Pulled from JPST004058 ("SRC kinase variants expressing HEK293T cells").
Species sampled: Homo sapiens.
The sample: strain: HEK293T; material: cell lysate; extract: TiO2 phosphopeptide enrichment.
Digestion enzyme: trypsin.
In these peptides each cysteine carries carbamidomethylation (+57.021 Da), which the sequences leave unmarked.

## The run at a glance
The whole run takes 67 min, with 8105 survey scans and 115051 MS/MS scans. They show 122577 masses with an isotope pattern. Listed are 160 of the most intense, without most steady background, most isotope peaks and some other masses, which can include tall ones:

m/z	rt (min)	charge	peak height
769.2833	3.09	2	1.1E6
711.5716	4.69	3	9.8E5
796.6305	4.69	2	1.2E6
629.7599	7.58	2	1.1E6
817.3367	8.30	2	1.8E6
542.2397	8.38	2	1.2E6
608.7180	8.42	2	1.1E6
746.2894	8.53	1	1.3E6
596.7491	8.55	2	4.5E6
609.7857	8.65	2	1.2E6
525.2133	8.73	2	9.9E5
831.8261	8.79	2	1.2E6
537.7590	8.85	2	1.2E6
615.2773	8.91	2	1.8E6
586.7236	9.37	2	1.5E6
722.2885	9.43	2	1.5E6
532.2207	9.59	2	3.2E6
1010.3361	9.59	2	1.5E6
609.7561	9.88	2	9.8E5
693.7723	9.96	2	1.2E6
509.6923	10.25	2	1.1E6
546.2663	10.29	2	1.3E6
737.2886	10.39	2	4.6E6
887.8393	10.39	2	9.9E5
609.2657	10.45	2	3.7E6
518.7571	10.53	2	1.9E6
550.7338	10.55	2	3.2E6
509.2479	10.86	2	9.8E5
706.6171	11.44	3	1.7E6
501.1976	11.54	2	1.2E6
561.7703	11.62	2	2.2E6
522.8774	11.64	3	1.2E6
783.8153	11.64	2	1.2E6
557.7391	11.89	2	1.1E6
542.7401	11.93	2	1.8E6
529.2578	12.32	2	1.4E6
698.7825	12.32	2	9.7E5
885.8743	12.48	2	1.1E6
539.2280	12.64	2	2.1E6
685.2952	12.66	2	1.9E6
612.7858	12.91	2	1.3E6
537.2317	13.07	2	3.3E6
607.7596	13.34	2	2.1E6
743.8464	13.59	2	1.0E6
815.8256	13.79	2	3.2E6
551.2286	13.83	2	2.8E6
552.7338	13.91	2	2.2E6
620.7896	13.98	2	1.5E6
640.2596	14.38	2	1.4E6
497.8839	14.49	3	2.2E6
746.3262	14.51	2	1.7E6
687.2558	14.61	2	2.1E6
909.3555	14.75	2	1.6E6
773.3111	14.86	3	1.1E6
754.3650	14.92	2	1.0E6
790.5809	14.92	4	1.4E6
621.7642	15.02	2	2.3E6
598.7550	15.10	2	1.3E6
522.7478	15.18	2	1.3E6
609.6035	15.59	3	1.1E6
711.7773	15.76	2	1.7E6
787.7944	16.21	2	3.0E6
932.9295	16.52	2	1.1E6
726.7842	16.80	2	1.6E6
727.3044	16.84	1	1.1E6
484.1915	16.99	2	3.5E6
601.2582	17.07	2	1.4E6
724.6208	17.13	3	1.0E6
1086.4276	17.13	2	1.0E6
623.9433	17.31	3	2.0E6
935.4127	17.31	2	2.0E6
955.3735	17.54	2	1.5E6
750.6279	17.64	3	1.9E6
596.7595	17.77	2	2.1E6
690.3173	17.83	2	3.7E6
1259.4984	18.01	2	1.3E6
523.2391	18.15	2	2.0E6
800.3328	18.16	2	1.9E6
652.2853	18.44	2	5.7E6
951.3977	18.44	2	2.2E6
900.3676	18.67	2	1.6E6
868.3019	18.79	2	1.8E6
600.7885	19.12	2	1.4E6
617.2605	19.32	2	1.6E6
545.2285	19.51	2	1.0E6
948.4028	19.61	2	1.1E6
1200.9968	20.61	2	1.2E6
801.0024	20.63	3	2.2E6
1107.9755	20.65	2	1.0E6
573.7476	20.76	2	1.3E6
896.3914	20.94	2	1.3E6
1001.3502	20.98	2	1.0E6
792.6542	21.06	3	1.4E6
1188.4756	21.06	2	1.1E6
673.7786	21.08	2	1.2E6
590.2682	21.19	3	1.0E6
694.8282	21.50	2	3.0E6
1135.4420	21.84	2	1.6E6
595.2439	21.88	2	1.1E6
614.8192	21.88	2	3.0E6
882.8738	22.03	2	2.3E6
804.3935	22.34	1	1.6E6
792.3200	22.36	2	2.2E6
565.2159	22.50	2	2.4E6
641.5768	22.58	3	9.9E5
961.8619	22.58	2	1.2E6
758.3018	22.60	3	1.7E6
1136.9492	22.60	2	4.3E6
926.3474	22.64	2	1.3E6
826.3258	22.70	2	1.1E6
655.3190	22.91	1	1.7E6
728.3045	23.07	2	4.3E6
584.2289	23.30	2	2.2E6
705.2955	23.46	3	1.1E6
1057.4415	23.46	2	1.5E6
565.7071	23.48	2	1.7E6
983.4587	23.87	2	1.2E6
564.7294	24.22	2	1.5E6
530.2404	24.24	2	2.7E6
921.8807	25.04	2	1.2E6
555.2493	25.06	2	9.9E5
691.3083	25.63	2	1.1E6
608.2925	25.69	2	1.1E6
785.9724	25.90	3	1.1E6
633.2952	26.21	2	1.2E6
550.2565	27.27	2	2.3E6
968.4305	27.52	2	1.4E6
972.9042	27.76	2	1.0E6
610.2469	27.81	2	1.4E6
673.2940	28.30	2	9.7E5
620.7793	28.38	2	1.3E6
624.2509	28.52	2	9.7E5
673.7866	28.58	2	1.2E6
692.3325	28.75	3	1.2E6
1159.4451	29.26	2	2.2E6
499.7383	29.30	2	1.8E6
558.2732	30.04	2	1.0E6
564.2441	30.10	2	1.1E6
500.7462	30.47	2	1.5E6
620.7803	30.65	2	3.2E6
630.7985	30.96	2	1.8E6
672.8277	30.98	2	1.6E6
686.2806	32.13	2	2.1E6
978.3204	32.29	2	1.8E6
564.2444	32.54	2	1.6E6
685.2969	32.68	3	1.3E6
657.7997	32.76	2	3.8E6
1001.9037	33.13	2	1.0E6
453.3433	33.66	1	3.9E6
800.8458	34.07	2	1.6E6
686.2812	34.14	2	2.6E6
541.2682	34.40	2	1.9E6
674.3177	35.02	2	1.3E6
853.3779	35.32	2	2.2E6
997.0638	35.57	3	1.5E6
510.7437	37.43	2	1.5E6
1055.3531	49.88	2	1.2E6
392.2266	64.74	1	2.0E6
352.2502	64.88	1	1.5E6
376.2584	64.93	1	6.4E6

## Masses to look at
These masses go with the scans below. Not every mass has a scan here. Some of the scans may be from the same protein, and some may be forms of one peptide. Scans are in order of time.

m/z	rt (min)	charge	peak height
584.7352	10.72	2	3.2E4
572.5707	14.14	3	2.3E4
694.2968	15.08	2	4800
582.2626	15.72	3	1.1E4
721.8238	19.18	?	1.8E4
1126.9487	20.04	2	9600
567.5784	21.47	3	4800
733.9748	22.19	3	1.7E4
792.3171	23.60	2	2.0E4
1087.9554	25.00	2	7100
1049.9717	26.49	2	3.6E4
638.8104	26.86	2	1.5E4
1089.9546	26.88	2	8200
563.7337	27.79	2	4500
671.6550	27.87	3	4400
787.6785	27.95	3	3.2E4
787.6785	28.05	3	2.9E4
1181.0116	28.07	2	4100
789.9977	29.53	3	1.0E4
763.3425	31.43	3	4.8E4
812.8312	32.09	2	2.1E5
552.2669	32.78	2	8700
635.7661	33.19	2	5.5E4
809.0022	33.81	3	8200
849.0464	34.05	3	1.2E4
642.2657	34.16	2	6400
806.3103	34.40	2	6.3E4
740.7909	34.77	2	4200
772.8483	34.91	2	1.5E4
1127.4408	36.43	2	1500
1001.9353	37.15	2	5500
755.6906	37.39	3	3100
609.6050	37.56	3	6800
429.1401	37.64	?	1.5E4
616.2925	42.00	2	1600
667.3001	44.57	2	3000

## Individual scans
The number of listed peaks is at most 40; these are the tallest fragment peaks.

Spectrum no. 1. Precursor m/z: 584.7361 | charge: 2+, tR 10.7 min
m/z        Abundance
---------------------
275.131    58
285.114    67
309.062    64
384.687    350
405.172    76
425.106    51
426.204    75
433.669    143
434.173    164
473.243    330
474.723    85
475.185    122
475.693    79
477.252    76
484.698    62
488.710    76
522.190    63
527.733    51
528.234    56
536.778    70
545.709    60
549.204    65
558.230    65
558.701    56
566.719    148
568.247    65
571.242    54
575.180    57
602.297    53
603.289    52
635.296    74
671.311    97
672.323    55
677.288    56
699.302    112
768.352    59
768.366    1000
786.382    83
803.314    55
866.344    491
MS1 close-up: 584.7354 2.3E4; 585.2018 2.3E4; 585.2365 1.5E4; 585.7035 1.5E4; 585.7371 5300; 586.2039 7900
Rank 1: NSTPS(+79.97)EPGSGR, 90%
Fragment assignments: a3 at 275.131, b3-H2O at 285.114, y8-H3PO4^2 at 384.687, y8^2 at 433.669, y5 at 473.243, y9-H2O^2 at 475.185, y9-NH3^2 at 475.693, y6 at 602.297, y7-H3PO4 at 671.311, y8-H3PO4 at 768.366, y8 at 866.344

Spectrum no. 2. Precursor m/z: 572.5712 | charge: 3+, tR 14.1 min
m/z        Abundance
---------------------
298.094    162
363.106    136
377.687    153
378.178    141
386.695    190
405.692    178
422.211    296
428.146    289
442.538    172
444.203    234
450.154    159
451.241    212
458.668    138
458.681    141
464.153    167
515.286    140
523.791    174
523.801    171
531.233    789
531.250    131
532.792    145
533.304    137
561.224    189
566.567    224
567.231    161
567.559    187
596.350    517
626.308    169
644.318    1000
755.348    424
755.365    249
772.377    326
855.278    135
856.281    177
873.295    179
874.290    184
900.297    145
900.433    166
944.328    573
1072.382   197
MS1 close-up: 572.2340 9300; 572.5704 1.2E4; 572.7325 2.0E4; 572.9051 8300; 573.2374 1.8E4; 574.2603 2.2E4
Rank 1: FY(+79.97)HSNSGAQLSHCK, 70%; FYHS(+79.97)NSGAQLSHCK, 15%; none of these, 15%
Fragment assignments under the best match: int HC at 298.094, a2 at 363.106, y6-H2O^2 at 377.687, y6-NH3^2 at 378.178, y6^2 at 386.695, y7^2 at 422.211, b7-H2O^2 at 428.146, y12^3 at 442.538, y3 at 444.203, b8-NH3^2 at 464.153, y4 at 531.233, precursor-H2O^3 at 566.567, y5-H2O at 626.308, y5 at 644.318, y6-NH3 at 755.348, y6 at 772.377, b7-H2O at 855.278, b7 at 873.295, y8 at 900.433, b8 at 944.328, b9 at 1072.382

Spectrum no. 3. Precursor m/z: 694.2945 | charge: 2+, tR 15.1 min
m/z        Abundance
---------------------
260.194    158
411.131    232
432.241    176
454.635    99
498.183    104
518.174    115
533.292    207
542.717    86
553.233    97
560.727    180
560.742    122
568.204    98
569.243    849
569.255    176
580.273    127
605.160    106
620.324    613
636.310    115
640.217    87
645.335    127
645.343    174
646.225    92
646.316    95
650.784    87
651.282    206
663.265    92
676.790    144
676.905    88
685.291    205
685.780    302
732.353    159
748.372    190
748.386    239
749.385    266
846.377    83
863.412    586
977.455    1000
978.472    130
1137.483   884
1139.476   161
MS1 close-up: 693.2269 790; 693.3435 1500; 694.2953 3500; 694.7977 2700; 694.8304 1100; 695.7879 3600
Rank 1: SYCNDQSTGDIK, 99%
Fragment assignments: y2 at 260.194, b3 at 411.131, y4 at 432.241, y5 at 533.292, y10-NH3^2 at 560.727, y10^2 at 569.243, y6 at 620.324, y11^2 at 650.784, precursor-H2O^2 at 685.291, precursor-NH3^2 at 685.780, y7 at 748.386, y8-NH3 at 846.377, y8 at 863.412, y9 at 977.455, y10 at 1137.483

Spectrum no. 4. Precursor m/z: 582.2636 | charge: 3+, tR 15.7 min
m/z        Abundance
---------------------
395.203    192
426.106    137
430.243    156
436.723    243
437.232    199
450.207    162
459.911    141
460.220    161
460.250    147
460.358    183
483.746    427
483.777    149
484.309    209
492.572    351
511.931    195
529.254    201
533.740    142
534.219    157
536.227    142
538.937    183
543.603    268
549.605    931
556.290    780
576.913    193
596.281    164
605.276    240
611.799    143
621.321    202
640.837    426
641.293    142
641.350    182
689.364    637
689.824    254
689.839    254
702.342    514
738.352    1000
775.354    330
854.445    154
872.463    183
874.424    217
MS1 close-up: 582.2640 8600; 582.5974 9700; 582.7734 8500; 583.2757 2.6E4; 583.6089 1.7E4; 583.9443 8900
Rank 1: DKYEPAAVS(+79.97)EQGDKK, 90%
Fragment assignments: y8-H3PO4^2 at 436.723, b4 at 536.227, precursor-H3PO4^3 at 549.605, y11-H3PO4^2 at 556.290, y11-H2O^2 at 596.281, y11^2 at 605.276, y13-H3PO4^2 at 702.342, b7 at 775.354, y8-H3PO4 at 872.463, b8 at 874.424

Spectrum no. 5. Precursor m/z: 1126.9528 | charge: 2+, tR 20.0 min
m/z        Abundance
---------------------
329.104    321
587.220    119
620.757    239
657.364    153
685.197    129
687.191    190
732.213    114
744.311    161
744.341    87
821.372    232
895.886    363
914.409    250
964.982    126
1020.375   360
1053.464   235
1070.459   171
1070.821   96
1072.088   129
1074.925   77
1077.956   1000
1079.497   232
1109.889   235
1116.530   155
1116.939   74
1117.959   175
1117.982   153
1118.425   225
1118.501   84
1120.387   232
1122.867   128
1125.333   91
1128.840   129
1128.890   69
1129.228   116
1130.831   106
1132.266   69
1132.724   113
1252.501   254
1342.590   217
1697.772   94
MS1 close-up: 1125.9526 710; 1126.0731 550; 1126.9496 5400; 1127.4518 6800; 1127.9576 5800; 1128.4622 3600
Rank 1: S(+79.97)CVEEPEPEPEAAEGDGDKK, 60%; none of these, 40%
Fragment assignments: b5-H3PO4 at 587.220, b5 at 685.197, precursor-H3PO4^2 at 1077.956, y11 at 1116.530, precursor-H2O^2 at 1117.959, precursor-NH3^2 at 1118.425, y13 at 1342.590, y16 at 1697.772

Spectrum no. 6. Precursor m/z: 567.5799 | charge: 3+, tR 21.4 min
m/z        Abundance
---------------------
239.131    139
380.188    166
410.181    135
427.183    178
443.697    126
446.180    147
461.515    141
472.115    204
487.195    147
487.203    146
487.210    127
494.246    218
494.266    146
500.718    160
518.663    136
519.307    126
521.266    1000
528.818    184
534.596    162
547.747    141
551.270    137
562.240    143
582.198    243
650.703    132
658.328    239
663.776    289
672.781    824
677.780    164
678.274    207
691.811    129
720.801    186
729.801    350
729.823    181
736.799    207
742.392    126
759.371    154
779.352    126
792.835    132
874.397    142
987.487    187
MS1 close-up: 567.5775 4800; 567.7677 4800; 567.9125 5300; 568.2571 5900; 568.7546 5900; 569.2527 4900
Rank 1: ELNY(+79.97)NLDTHTSTGR, 99%
Fragment assignments: y7^2 at 380.188, y9^2 at 494.246, y5 at 521.266, y10^2 at 551.270, b4-H2O at 582.198, y6 at 658.328, y11-H2O^2 at 663.776, y11^2 at 672.781, y12-H2O^2 at 720.801, y12^2 at 729.801, y7 at 759.371, y8 at 874.397, y9 at 987.487

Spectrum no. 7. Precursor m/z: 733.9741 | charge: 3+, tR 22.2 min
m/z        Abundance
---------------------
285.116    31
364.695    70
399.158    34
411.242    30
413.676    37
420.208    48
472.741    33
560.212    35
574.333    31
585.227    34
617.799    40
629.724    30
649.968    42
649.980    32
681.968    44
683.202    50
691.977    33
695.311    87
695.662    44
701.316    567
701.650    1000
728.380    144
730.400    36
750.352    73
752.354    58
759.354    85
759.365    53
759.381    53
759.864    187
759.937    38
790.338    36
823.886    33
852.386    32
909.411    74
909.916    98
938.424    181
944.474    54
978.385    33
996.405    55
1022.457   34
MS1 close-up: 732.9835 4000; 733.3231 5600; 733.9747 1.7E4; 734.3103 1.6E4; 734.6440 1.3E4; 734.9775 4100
Rank 1: S(+79.97)SAGGGGEPGEGAYSQPGYHVR, 50%; SS(+79.97)AGGGGEPGEGAYSQPGYHVR, 35%
Fragment assignments under the best match: b4-H3PO4 at 285.116, y6^2 at 364.695, b6-H3PO4 at 399.158, y3 at 411.242, y7-NH3^2 at 420.208, b8-H3PO4 at 585.227, y11^2 at 617.799, b8 at 683.202, precursor-H3PO4^3 at 701.316, precursor-H3PO4^3 isotope at 701.650, y6 at 728.380, y14-H2O^2 at 750.352, y14^2 at 759.365, y15^2 at 823.886, y16^2 at 852.386, y18^2 at 909.411, y18^2 isotope at 909.916, b13-H3PO4 at 996.405

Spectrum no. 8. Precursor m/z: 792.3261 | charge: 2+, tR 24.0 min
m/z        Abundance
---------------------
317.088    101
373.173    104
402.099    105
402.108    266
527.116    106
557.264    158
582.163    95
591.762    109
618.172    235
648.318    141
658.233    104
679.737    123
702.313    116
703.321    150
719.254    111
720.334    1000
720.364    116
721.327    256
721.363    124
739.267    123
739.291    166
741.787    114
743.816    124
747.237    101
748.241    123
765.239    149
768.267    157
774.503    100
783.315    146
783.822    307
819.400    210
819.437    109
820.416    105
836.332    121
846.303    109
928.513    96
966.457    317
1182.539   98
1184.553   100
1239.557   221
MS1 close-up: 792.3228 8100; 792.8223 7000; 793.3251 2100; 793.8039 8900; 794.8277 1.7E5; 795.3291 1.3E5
Rank 1: TY(+79.97)GSEFVYSDHAK, 99%
Fragment assignments: a2 at 317.088, b3 at 402.108, y5 at 557.264, y10^2 at 591.762, b5 at 618.172, y6-H2O at 702.313, b12^2 at 719.254, y6 at 720.334, y12^2 at 741.787, b6-H2O at 747.237, b6 at 765.239, precursor-H2O^2 at 783.315, precursor-NH3^2 at 783.822, y7 at 819.400, b7-H2O at 846.303, y8 at 966.457, y10 at 1182.539, y11 at 1239.557

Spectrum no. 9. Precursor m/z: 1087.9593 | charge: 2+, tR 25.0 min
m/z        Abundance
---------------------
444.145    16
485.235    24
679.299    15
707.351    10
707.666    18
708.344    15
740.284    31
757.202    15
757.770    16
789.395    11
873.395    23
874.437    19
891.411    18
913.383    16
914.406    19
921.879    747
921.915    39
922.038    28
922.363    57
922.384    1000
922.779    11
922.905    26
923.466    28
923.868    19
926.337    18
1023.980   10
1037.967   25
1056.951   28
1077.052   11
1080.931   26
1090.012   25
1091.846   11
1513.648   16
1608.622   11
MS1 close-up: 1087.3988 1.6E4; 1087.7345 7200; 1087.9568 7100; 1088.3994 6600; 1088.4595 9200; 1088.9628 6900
Rank 1: unidentified

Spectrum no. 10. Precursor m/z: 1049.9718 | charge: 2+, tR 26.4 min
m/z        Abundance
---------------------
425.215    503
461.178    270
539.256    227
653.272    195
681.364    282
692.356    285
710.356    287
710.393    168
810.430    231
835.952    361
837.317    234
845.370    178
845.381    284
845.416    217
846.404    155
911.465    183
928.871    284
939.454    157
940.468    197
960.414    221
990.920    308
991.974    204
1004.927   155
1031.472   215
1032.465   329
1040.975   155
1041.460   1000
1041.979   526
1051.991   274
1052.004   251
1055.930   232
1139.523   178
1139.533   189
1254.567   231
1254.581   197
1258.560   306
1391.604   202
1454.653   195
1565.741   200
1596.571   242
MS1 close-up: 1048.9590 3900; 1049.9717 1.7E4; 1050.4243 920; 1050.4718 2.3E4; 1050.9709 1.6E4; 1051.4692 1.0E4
Rank 1: THSVNGITEEADPTIY(+79.97)SGK, 80%; THSVNGITEEADPTIYS(+79.97)GK, 10%
Fragment assignments under the best match: b4 at 425.215, b5 at 539.256, y7 at 845.381, a9 at 911.465, b9 at 939.454, y8 at 960.414, y18-NH3^2 at 990.920, precursor-H2O^2 at 1040.975, precursor-NH3^2 at 1041.460, b11 at 1139.533, b12 at 1254.567, b15 at 1565.741

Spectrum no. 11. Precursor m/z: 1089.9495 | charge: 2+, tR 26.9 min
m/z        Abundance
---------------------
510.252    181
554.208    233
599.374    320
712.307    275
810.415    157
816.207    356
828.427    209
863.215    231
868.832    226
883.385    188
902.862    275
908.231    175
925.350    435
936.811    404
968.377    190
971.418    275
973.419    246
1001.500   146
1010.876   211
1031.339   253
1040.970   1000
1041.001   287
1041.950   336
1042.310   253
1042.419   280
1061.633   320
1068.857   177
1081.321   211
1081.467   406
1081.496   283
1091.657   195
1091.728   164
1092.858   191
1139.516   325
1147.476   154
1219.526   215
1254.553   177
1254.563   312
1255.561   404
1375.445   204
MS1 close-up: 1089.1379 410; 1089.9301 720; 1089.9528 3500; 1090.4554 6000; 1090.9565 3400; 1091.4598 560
Rank 1: THSVNGITEEADPTIY(+79.97)S(+79.97)GK, 35%; THSVNGITEEADPT(+79.97)IY(+79.97)SGK, 15%; THSVNGITEEADPT(+79.97)IYS(+79.97)GK, 10%; none of these, 40%
Fragment assignments under the best match: b8 at 810.415, y15-H2O^2 at 868.832, y7 at 925.350, precursor-H3PO4^2 at 1040.970, b11 at 1139.516, b12 at 1254.563, b12 isotope at 1255.561

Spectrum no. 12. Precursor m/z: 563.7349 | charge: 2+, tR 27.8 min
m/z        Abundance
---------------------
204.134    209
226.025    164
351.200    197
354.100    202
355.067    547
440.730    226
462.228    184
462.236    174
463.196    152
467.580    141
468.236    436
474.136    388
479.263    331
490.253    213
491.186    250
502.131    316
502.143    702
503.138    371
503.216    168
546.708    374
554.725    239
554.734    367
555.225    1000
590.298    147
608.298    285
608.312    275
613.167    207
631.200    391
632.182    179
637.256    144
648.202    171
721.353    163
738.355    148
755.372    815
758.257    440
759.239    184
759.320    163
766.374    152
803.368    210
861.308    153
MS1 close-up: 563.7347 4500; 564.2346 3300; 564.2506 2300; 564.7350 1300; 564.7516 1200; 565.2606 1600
Rank 1: QY(+79.97)FEQFGK, 99%
Fragment assignments: y2 at 204.134, y3 at 351.200, b2-NH3 at 355.067, y4-NH3 at 462.236, y4 at 479.263, y7-NH3^2 at 491.186, b3-NH3 at 502.143, precursor-H2O^2 at 554.725, precursor-NH3^2 at 555.225, y5-H2O at 590.298, y5 at 608.298, b4 at 648.202, y6-NH3 at 738.355, y6 at 755.372, b5-H2O at 758.257, b5-NH3 at 759.239

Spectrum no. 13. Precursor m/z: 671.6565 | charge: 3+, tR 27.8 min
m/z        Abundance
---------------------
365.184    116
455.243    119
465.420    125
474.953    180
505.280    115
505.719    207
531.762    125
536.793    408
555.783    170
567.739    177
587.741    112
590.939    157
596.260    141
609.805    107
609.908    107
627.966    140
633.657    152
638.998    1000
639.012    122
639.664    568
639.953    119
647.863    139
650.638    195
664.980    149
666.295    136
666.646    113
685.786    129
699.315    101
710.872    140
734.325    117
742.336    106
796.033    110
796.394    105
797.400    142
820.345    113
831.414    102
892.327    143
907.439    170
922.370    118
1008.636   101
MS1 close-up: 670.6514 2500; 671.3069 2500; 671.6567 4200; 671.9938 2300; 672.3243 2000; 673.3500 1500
Rank 1: ARPQDEVLVIDS(+79.97)PHNSR, 70%; ARPQDEVLVIDSPHNS(+79.97)R, 15%
Fragment assignments under the best match: b8^2 at 455.243, precursor-H3PO4^3 at 638.998, b13-NH3^2 at 742.336, b7 at 796.394, y7 at 892.327, y8-H3PO4 at 907.439

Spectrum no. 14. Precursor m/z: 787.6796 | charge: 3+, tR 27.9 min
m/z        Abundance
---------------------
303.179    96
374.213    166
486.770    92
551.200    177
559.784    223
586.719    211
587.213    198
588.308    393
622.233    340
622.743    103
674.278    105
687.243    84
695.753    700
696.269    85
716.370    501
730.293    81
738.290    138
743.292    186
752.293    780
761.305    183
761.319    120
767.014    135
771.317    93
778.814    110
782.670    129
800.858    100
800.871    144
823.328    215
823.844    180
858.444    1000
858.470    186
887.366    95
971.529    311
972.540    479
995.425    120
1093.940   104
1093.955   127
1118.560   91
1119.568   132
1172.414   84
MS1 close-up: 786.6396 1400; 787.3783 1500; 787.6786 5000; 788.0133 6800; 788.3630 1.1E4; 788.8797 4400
Rank 1: ADRDESSPY(+79.97)AAM(+15.99)LAAQDVAQR, 98%
Fragment assignments: y2 at 303.179, y3 at 374.213, b9^2 at 551.200, y10^2 at 559.784, b10^2 at 586.719, y5 at 588.308, b11^2 at 622.233, b6 at 674.278, b12-NH3^2 at 687.243, b12^2 at 695.753, y6 at 716.370, b7-H2O at 743.292, b13^2 at 752.293, b7 at 761.305, b14-H2O^2 at 778.814, y14^2 at 800.858, b15^2 at 823.328, y8 at 858.444, b16^2 at 887.366, y9 at 971.529, b20^2 at 1093.955, y10 at 1118.560, b10 at 1172.414

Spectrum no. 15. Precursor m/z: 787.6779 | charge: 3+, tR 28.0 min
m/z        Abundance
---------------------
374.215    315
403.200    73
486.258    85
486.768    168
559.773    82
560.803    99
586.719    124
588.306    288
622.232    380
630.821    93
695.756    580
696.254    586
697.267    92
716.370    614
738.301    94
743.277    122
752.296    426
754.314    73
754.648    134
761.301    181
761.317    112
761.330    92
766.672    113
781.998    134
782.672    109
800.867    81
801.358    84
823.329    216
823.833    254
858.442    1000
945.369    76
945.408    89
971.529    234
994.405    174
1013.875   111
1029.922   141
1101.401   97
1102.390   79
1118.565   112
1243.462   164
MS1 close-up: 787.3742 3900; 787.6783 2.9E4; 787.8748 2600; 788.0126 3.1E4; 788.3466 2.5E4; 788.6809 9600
The same precursor as scan 14 and at about the same time. Recurring here: scan 14's b15^2, y3, y5, y6, y8, y9, y10 and y14^2.
Rank 1: ADRDESSPY(+79.97)AAM(+15.99)LAAQDVAQR, 99%
Fragment assignments: y3 at 374.215, int AAM(+15.99)L at 403.200, y9^2 at 486.258, b10^2 at 586.719, y5 at 588.306, b11^2 at 622.232, y12^2 at 630.821, b12^2 at 695.756, b12^2 isotope at 696.254, y6 at 716.370, b13-H2O^2 at 743.277, b13^2 at 752.296, b7 at 761.301, precursor-NH3^3 at 781.998, y14^2 at 800.867, b15^2 at 823.329, b15^2 isotope at 823.833, y8 at 858.442, y9 at 971.529, b18^2 at 994.405, b19^2 at 1029.922, b9 at 1101.401, y10 at 1118.565, b11 at 1243.462

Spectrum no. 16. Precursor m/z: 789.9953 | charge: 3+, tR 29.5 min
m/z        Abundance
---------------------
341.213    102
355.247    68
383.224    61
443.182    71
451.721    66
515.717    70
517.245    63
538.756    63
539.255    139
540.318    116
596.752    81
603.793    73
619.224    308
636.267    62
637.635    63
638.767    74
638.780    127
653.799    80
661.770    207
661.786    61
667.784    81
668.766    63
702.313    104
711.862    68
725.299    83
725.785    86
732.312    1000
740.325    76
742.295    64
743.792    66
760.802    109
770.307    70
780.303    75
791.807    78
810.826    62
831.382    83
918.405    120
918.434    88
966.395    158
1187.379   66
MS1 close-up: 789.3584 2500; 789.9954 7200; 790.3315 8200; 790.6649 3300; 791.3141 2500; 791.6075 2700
Rank 1: VLQAQGS(+79.97)SDPEEESVLY(+79.97)SNR, 45%; VLQAQGSS(+79.97)DPEEESVLY(+79.97)SNR, 40%
Fragment assignments under the best match: b3 at 341.213, y8-NH3^2 at 515.717, b5 at 540.318, y4 at 619.224, y5 at 732.312, y6 at 831.382, y7 at 918.405, b9 at 966.395

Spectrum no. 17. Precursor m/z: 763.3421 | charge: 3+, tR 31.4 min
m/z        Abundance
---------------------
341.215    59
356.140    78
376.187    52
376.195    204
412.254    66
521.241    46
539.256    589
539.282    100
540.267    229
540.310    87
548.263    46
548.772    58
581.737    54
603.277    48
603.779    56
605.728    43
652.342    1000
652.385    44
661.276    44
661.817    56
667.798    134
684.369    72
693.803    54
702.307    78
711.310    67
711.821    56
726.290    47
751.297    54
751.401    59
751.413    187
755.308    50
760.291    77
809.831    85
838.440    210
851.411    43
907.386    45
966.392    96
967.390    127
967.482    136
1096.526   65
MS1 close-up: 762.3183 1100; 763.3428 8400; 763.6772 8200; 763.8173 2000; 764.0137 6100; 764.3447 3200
Rank 1: VLQAQGSS(+79.97)DPEEESVLYSNR, 75%; VLQAQGS(+79.97)SDPEEESVLYSNR, 20%
Fragment assignments under the best match: b3 at 341.215, y3 at 376.195, b4 at 412.254, y4-H2O at 521.241, y4 at 539.256, b5 at 540.310, y9^2 at 548.772, y5 at 652.342, y11^2 at 661.817, b7 at 684.369, y6 at 751.413, y7 at 838.440, b9 at 966.392, y8 at 967.482, y9 at 1096.526

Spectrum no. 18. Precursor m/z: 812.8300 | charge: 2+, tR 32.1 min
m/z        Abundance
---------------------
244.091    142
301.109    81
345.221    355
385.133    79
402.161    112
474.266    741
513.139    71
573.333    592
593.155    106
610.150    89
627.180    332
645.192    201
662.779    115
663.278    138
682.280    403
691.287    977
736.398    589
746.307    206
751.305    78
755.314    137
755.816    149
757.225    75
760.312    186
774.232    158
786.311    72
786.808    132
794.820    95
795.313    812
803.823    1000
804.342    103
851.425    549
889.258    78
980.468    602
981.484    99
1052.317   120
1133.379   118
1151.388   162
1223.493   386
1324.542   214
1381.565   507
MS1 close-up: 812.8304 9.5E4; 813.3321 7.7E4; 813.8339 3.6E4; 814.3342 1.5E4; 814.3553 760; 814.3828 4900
Rank 1: DQGTY(+79.97)EDYVEGLR, 99%
Fragment assignments: b2 at 244.091, b3 at 301.109, y3 at 345.221, b4-NH3 at 385.133, b4 at 402.161, y4 at 474.266, y5 at 573.333, b5-H2O at 627.180, b5 at 645.192, y10^2 at 662.779, y10^2 isotope at 663.278, y11-H2O^2 at 682.280, y11^2 at 691.287, y6 at 736.398, y12-H2O^2 at 746.307, y12^2 at 755.314, y12^2 isotope at 755.816, b6 at 774.232, precursor-H2O^2 at 803.823, y7 at 851.425, b7 at 889.258, y8 at 980.468, b8 at 1052.317, b9-H2O at 1133.379, b9 at 1151.388, y9 at 1223.493, y10 at 1324.542, y11 at 1381.565

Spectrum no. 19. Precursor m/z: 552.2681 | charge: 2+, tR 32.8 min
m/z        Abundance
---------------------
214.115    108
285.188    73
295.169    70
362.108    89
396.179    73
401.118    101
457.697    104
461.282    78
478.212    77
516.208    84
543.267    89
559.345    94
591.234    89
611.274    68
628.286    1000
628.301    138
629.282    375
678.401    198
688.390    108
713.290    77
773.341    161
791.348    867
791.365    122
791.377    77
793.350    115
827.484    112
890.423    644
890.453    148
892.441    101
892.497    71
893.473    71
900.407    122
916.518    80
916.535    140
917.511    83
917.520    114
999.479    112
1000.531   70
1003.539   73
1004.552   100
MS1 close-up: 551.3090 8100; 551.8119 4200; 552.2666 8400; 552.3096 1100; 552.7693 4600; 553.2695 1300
Rank 1: NVVYPLY(+79.97)R, 90%
Fragment assignments: b2 at 214.115, a3 at 285.188, y5^2 at 396.179, y2-NH3 at 401.118, precursor-H2O^2 at 543.267, y4 at 628.286, y5 at 791.348, y6 at 890.423

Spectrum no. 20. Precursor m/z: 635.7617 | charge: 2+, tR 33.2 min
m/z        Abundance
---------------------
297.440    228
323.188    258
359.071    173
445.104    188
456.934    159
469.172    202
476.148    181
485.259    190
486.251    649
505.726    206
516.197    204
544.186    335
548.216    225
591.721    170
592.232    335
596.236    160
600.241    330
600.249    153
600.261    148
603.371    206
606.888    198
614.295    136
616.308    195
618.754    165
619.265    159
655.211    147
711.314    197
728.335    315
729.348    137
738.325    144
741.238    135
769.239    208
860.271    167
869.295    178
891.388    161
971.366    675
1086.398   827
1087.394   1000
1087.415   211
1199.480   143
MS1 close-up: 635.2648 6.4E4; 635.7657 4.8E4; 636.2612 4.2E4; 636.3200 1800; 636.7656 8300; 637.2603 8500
Rank 1: ALDY(+79.97)NEYFR, 99%
Fragment assignments: y3 at 485.259, y8-NH3^2 at 591.721, y8^2 at 600.241, y4 at 614.295, y5-NH3 at 711.314, y5 at 728.335, b6-NH3 at 769.239, y6 at 971.366, y7 at 1086.398, y7 isotope at 1087.394, y8 at 1199.480

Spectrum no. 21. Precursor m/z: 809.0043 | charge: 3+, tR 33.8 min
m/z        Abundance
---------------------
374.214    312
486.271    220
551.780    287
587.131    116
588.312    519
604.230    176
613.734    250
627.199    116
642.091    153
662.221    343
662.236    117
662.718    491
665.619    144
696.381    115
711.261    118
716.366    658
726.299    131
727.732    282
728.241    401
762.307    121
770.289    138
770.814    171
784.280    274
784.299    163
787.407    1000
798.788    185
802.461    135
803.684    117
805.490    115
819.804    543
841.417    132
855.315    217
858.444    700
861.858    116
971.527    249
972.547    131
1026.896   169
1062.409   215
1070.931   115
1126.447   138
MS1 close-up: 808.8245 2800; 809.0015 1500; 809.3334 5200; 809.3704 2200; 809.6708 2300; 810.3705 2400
Relative to scan 14, this peptide measures about 63.97 Da heavier. Shared peaks include scan 14's y3, y5, y6, y8 and y9. Moved by the same mass, divided by the ion's charge: scan 14's b12^2 to 727.732, b13^2 to 784.280, b15^2 to 855.315.
Rank 1: ADRDESS(+79.97)PY(+79.97)AAMLAAQDVAQR, 55%; ADRDES(+79.97)S(+79.97)PYAAMLAAQDVAQR, 20%; ADRDES(+79.97)SPY(+79.97)AAMLAAQDVAQR, 15%
Fragment assignments under the best match: y3 at 374.214, y9^2 at 486.271, y10^2 at 551.780, y5 at 588.312, b11^2 at 662.221, b11^2 isotope at 662.718, y6 at 716.366, b12^2 at 727.732, b14-H3PO4^2 at 770.814, b13^2 at 784.280, y7 at 787.407, b14^2 at 819.804, y8-NH3 at 841.417, b15^2 at 855.315, y8 at 858.444, y9 at 971.527

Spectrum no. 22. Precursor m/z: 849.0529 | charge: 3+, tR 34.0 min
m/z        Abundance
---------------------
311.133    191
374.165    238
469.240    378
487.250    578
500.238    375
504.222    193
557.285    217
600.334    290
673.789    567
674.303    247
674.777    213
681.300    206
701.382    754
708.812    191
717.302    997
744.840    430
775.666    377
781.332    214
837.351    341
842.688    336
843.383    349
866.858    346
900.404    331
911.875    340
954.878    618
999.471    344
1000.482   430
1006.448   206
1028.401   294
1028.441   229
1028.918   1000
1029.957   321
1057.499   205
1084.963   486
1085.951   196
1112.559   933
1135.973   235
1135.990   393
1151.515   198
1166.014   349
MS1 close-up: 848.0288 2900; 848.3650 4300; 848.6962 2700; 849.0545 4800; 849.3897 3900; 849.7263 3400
Rank 1: SKPESNEQVLSCEY(+79.97)ITLNEPK, 90%
Fragment assignments: y4-H2O at 469.240, y4 at 487.250, b9^2 at 500.238, y5 at 600.334, y10^2 at 673.789, y6 at 701.382, y11^2 at 717.302, b13^2 at 744.840, precursor-NH3^3 at 843.383, b8 at 900.404, b9 at 999.471, b9 isotope at 1000.482, b17^2 at 1029.957, y8 at 1057.499, b10 at 1112.559, b19^2 at 1151.515

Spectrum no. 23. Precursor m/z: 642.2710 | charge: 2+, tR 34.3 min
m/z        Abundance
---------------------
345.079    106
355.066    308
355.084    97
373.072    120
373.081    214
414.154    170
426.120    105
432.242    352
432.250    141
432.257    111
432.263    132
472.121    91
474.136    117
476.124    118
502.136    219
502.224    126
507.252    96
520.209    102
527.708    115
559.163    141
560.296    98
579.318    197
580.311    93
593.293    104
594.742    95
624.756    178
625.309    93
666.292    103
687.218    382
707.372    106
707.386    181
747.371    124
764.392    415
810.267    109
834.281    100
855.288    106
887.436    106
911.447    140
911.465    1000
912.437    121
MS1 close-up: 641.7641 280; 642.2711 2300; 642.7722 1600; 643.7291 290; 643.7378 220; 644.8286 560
Rank 1: EY(+79.97)FGQFGEVK, 99%
Fragment assignments: a2 at 345.079, b2-H2O at 355.066, b2 at 373.081, y4 at 432.242, b3-H2O at 502.136, b4-H2O at 559.163, y5 at 579.318, precursor-H3PO4^2 at 593.293, b5-H2O at 687.218, y6 at 707.372, y7-NH3 at 747.371, y7 at 764.392, b6-H2O at 834.281, y8 at 911.465

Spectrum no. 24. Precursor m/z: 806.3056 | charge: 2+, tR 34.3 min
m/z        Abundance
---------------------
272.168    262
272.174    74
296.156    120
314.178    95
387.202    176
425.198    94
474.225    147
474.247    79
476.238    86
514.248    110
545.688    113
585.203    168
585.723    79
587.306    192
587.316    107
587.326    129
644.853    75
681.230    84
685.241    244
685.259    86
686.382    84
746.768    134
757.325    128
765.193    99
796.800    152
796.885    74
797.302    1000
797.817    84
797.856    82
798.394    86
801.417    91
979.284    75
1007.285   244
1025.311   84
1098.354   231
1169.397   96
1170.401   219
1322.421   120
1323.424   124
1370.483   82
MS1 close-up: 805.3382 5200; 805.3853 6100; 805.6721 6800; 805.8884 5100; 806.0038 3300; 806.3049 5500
Rank 1: KDSS(+79.97)S(+79.97)QTMPVEDK, 20%; KDS(+79.97)S(+79.97)SQTMPVEDK, 15%; KDS(+79.97)SS(+79.97)QTMPVEDK, 15%; none of these, 50%
Fragment assignments under the best match: y8^2 at 474.225, y5 at 587.306, precursor-H3PO4^2 at 757.325, precursor-H2O^2 at 797.302, b8-H2O at 1007.285, b8 at 1025.311

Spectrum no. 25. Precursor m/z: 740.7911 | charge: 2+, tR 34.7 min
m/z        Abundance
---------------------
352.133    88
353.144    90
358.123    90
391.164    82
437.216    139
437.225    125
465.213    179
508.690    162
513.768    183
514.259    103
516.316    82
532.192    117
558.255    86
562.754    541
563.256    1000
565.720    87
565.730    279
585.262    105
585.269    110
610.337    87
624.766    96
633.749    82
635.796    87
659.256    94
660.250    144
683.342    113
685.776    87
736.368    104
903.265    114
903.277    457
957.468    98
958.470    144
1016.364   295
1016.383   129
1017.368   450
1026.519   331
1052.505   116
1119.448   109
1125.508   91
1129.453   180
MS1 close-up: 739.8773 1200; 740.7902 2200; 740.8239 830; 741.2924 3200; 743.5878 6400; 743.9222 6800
Rank 1: YGMLLY(+79.97)QNY(+79.97)R, 99%
Fragment assignments: b3 at 352.133, a4 at 437.225, b4 at 465.213, y6^2 at 508.690, y3 at 532.192, y9^2 at 659.256, y4 at 660.250, y5 at 903.277, y6 at 1016.364, y7 at 1129.453

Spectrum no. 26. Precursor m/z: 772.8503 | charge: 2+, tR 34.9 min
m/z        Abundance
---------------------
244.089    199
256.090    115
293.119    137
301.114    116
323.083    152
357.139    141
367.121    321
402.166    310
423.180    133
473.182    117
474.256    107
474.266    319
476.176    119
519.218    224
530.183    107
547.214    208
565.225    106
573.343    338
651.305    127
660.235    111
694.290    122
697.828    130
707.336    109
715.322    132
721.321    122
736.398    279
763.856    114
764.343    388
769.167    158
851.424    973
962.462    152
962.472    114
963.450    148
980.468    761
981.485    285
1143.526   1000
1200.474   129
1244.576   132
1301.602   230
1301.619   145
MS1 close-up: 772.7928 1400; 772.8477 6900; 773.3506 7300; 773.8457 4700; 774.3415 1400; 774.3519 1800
Compared with scan 18, the neutral mass is about 79.96 Da lighter. Recurring here: that scan's b2, b3, b4, y4, y5, y6, y7 and y8. Shifted by that mass, divided by the ion's charge: scan 18's b5 to 565.225, y9 to 1143.526, y10 to 1244.576, y11 to 1301.602, y11^2 to 651.305.
Rank 1: DQGTYEDYVEGLR, 99%
Fragment assignments: b2 at 244.089, b3 at 301.114, b4 at 402.166, y4 at 474.266, b5-H2O at 547.214, b5 at 565.225, y5 at 573.343, y11^2 at 651.305, y12^2 at 715.322, y6 at 736.398, precursor-NH3^2 at 764.343, y7 at 851.424, y8-H2O at 962.462, y8-NH3 at 963.450, y8 at 980.468, y9 at 1143.526, b10 at 1200.474, y10 at 1244.576, y11 at 1301.602

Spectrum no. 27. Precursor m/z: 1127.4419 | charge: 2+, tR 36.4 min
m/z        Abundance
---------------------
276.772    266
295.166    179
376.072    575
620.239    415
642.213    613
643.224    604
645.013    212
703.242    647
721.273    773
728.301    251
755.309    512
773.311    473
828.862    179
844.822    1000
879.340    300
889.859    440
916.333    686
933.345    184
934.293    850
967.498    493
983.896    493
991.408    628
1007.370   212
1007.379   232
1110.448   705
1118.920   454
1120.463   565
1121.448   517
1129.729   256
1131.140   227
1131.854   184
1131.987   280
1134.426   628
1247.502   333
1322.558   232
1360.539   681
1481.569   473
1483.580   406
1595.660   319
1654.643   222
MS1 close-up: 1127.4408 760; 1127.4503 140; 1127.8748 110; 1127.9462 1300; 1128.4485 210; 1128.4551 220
Rank 1: Y(+79.97)SESLLCSNLESATY(+79.97)SNR, 20%; Y(+79.97)SESLLCSNLESATYS(+79.97)NR, 20%; Y(+79.97)SESLLCSNLES(+79.97)ATYSNR, 10%; Y(+79.97)SESLLCSNLESAT(+79.97)YSNR, 5%; none of these, 45%
Fragment assignments under the best match: b5-H2O at 642.213, y5-NH3 at 703.242, b6-H2O at 755.309, b6 at 773.311, b7 at 933.345, y8 at 1007.379, precursor-NH3^2 at 1118.920, y9 at 1120.463, b9 at 1134.426, b10 at 1247.502, y12 at 1481.569

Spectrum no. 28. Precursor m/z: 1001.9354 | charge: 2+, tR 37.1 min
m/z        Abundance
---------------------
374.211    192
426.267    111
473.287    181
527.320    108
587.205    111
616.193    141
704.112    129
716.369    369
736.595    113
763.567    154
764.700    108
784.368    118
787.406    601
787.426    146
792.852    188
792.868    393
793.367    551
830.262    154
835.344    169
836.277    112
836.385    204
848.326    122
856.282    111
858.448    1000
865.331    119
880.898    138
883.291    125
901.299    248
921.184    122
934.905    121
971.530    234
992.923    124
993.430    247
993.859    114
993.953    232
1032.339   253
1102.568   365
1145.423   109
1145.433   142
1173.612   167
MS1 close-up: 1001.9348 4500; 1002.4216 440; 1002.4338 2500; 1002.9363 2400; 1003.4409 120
Against scan 15, this peptide measures about 358.16 Da lighter. Shared peaks include that scan's y3, y6, y8 and y9.
Rank 1: DESSPY(+79.97)AAMLAAQDVAQR, 99%
Fragment assignments: y3 at 374.211, y4 at 473.287, y6 at 716.369, y7 at 787.406, y14^2 at 792.868, y14^2 isotope at 793.367, b7 at 830.262, y15^2 at 836.385, y8 at 858.448, b8-H2O at 883.291, b8 at 901.299, y9 at 971.530, precursor-H2O^2 at 992.923, precursor-NH3^2 at 993.430, b9 at 1032.339, y10 at 1102.568, b10 at 1145.423, y11 at 1173.612

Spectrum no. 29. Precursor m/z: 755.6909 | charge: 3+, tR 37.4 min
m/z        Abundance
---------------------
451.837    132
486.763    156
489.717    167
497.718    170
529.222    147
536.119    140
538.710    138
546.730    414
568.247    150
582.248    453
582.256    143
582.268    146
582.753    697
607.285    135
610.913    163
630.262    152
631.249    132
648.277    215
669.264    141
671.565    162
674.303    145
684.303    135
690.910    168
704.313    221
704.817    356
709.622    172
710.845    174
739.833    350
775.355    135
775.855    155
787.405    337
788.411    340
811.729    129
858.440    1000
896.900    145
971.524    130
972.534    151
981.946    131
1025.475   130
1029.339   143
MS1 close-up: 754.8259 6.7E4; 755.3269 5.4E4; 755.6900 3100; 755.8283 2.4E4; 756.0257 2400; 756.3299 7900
Against scan 15, the neutral mass is about 95.96 Da lighter. Shared peaks include scan 15's y8 and y9. Moved by the same mass, divided by the ion's charge: scan 15's b13^2 to 704.313, b15^2 to 775.355, b19^2 to 981.946.
Rank 1: ADRDESSPYAAMLAAQDVAQR, 90%
Fragment assignments: b10^2 at 546.730, b11^2 at 582.248, b13^2 at 704.313, b13^2 isotope at 704.817, b14^2 at 739.833, b15^2 at 775.355, b15^2 isotope at 775.855, y7 at 787.405, y7 isotope at 788.411, y8 at 858.440, b17^2 at 896.900, y9 at 971.524, y9 isotope at 972.534, b19^2 at 981.946

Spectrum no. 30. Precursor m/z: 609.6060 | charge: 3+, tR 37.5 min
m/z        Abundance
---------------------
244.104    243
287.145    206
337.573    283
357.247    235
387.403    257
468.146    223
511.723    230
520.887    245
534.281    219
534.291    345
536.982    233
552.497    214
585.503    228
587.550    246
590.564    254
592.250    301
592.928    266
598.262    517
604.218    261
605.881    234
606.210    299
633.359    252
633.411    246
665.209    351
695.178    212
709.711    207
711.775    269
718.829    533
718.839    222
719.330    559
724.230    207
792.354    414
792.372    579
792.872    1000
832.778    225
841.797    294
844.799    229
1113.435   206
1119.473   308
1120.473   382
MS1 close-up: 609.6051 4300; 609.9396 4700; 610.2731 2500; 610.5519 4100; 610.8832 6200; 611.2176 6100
Rank 1: DQFGFINY(+79.97)EVGDSKK, 90%
Fragment assignments: y5 at 534.291, y6 at 633.359, y12^2 at 718.829, y12^2 isotope at 719.330, y13^2 at 792.354, y9 at 1119.473, y9 isotope at 1120.473

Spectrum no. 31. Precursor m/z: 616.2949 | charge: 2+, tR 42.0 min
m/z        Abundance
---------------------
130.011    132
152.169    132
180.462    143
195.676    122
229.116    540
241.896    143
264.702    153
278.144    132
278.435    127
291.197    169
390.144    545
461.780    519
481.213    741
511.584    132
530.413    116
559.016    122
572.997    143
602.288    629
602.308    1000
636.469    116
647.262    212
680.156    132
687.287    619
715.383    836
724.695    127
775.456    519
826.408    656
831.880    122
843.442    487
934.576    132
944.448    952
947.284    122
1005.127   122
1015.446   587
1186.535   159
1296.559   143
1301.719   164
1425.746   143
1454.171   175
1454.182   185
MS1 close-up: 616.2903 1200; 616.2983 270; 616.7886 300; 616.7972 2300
Rank 1: DLCQLLVY(+79.97)K, 99%
Fragment assignments: b2 at 229.116, y2 at 390.144, y5 at 715.383, y6-NH3 at 826.408, y6 at 843.442

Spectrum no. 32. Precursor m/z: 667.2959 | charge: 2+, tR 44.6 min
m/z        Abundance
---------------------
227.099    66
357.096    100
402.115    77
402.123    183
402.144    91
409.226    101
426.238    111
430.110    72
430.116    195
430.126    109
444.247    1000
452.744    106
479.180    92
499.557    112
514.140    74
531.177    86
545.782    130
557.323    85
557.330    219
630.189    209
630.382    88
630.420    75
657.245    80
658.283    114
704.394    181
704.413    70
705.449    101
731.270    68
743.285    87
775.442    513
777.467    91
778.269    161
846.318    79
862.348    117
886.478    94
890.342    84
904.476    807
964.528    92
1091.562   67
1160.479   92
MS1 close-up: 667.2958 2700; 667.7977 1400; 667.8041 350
Rank 1: Y(+79.97)WEAFLPEAK, 99%
Fragment assignments: a2 at 402.123, y4-H2O at 426.238, b2 at 430.116, y4 at 444.247, y8^2 at 452.744, y9^2 at 545.782, y5 at 557.330, b4 at 630.189, precursor-H2O^2 at 658.283, y6 at 704.394, y7 at 775.442, a6 at 862.348, y8-H2O at 886.478, b6 at 890.342, y8 at 904.476

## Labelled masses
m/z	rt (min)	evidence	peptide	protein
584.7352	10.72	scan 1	NSTPS(+79.97)EPGSGR	HDGF
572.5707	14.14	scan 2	FY(+79.97)HSNSGAQLSHCK (site uncertain)	CIZ1
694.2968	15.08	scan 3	SYCNDQSTGDIK	HPRT1
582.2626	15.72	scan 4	DKYEPAAVS(+79.97)EQGDKK	ATP1A1
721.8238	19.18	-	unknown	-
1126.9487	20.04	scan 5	S(+79.97)CVEEPEPEPEAAEGDGDKK (uncertain)	HDGF, if the peptide is right
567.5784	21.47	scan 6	ELNY(+79.97)NLDTHTSTGR	DIAPH3
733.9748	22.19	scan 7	S(+79.97)SAGGGGEPGEGAYSQPGYHVR (site uncertain)	ANKRD26
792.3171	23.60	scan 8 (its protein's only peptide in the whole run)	TY(+79.97)GSEFVYSDHAK	DNAJC13 (rests on one peptide)
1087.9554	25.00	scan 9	unknown	-
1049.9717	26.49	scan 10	THSVNGITEEADPTIY(+79.97)SGK (site uncertain)	CSDE1
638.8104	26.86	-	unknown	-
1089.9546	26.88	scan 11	THSVNGITEEADPTIY(+79.97)S(+79.97)GK (only a guess)	CSDE1, if the peptide is right
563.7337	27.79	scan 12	QY(+79.97)FEQFGK	MSI1 (or a close relative)
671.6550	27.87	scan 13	ARPQDEVLVIDS(+79.97)PHNSR (site uncertain)	ZCCHC12
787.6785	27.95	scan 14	ADRDESSPY(+79.97)AAM(+15.99)LAAQDVAQR	RPS14
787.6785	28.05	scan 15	ADRDESSPY(+79.97)AAM(+15.99)LAAQDVAQR	RPS14
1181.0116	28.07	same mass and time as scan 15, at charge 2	ADRDESSPY(+79.97)AAM(+15.99)LAAQDVAQR	RPS14
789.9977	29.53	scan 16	VLQAQGS(+79.97)SDPEEESVLY(+79.97)SNR (site uncertain)	TOMM34
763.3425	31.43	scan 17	VLQAQGSS(+79.97)DPEEESVLYSNR (site uncertain)	TOMM34
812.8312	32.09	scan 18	DQGTY(+79.97)EDYVEGLR	MYL6
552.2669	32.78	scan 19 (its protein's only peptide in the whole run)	NVVYPLY(+79.97)R	MRPL23 (rests on one peptide)
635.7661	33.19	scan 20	ALDY(+79.97)NEYFR	HPRT1 (or a close relative)
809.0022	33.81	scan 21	ADRDESS(+79.97)PY(+79.97)AAMLAAQDVAQR (site uncertain)	RPS14
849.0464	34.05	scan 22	SKPESNEQVLSCEY(+79.97)ITLNEPK	TRUB1
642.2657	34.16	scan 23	EY(+79.97)FGQFGEVK	MSI1
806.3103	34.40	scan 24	KDSS(+79.97)S(+79.97)QTMPVEDK (only a guess)	CIZ1, if the peptide is right
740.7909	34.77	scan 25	YGMLLY(+79.97)QNY(+79.97)R	GRB10
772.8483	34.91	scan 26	DQGTYEDYVEGLR	MYL6
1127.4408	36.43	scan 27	Y(+79.97)SESLLCSNLESATY(+79.97)SNR (only a guess)	TOMM34, if the peptide is right
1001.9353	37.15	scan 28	DESSPY(+79.97)AAMLAAQDVAQR	RPS14
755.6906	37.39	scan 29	ADRDESSPYAAMLAAQDVAQR	RPS14
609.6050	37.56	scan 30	DQFGFINY(+79.97)EVGDSKK	CSDE1
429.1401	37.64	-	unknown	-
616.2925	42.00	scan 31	DLCQLLVY(+79.97)K	GRB10
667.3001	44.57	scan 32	Y(+79.97)WEAFLPEAK	SNX2 (or a close relative)

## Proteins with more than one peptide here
- Scans 3 and 20: 2 peptides of Hypoxanthine-guanine phosphoribosyltransferase (HPRT1, P00492). These scans cover residues 104-115 and 192-200 of its 218 residues. 1 of the peptides could also come from a close relative.
- Scans 10 and 30: 2 peptides of Cold shock domain-containing protein E1 (CSDE1, O75534). These scans cover residues 582-600 and 683-697 of its 798 residues. Scan 11 may belong here too.
- Scans 12 and 23: 2 peptides of RNA-binding protein Musashi homolog 1 (MSI1, O43347). These scans cover residues 38-47 and 127-134 of its 362 residues. 1 of the peptides could also come from a close relative.
- Scans 14, 15, 21, 28 and 29: 2 peptides of Small ribosomal subunit protein uS11 (RPS14, P62263). These scans cover residues 64-84 of its 151 residues.
- Scans 25 and 31: 2 peptides of Growth factor receptor-bound protein 10 (GRB10, Q13322). These scans cover residues 192-200 and 399-408 of its 594 residues.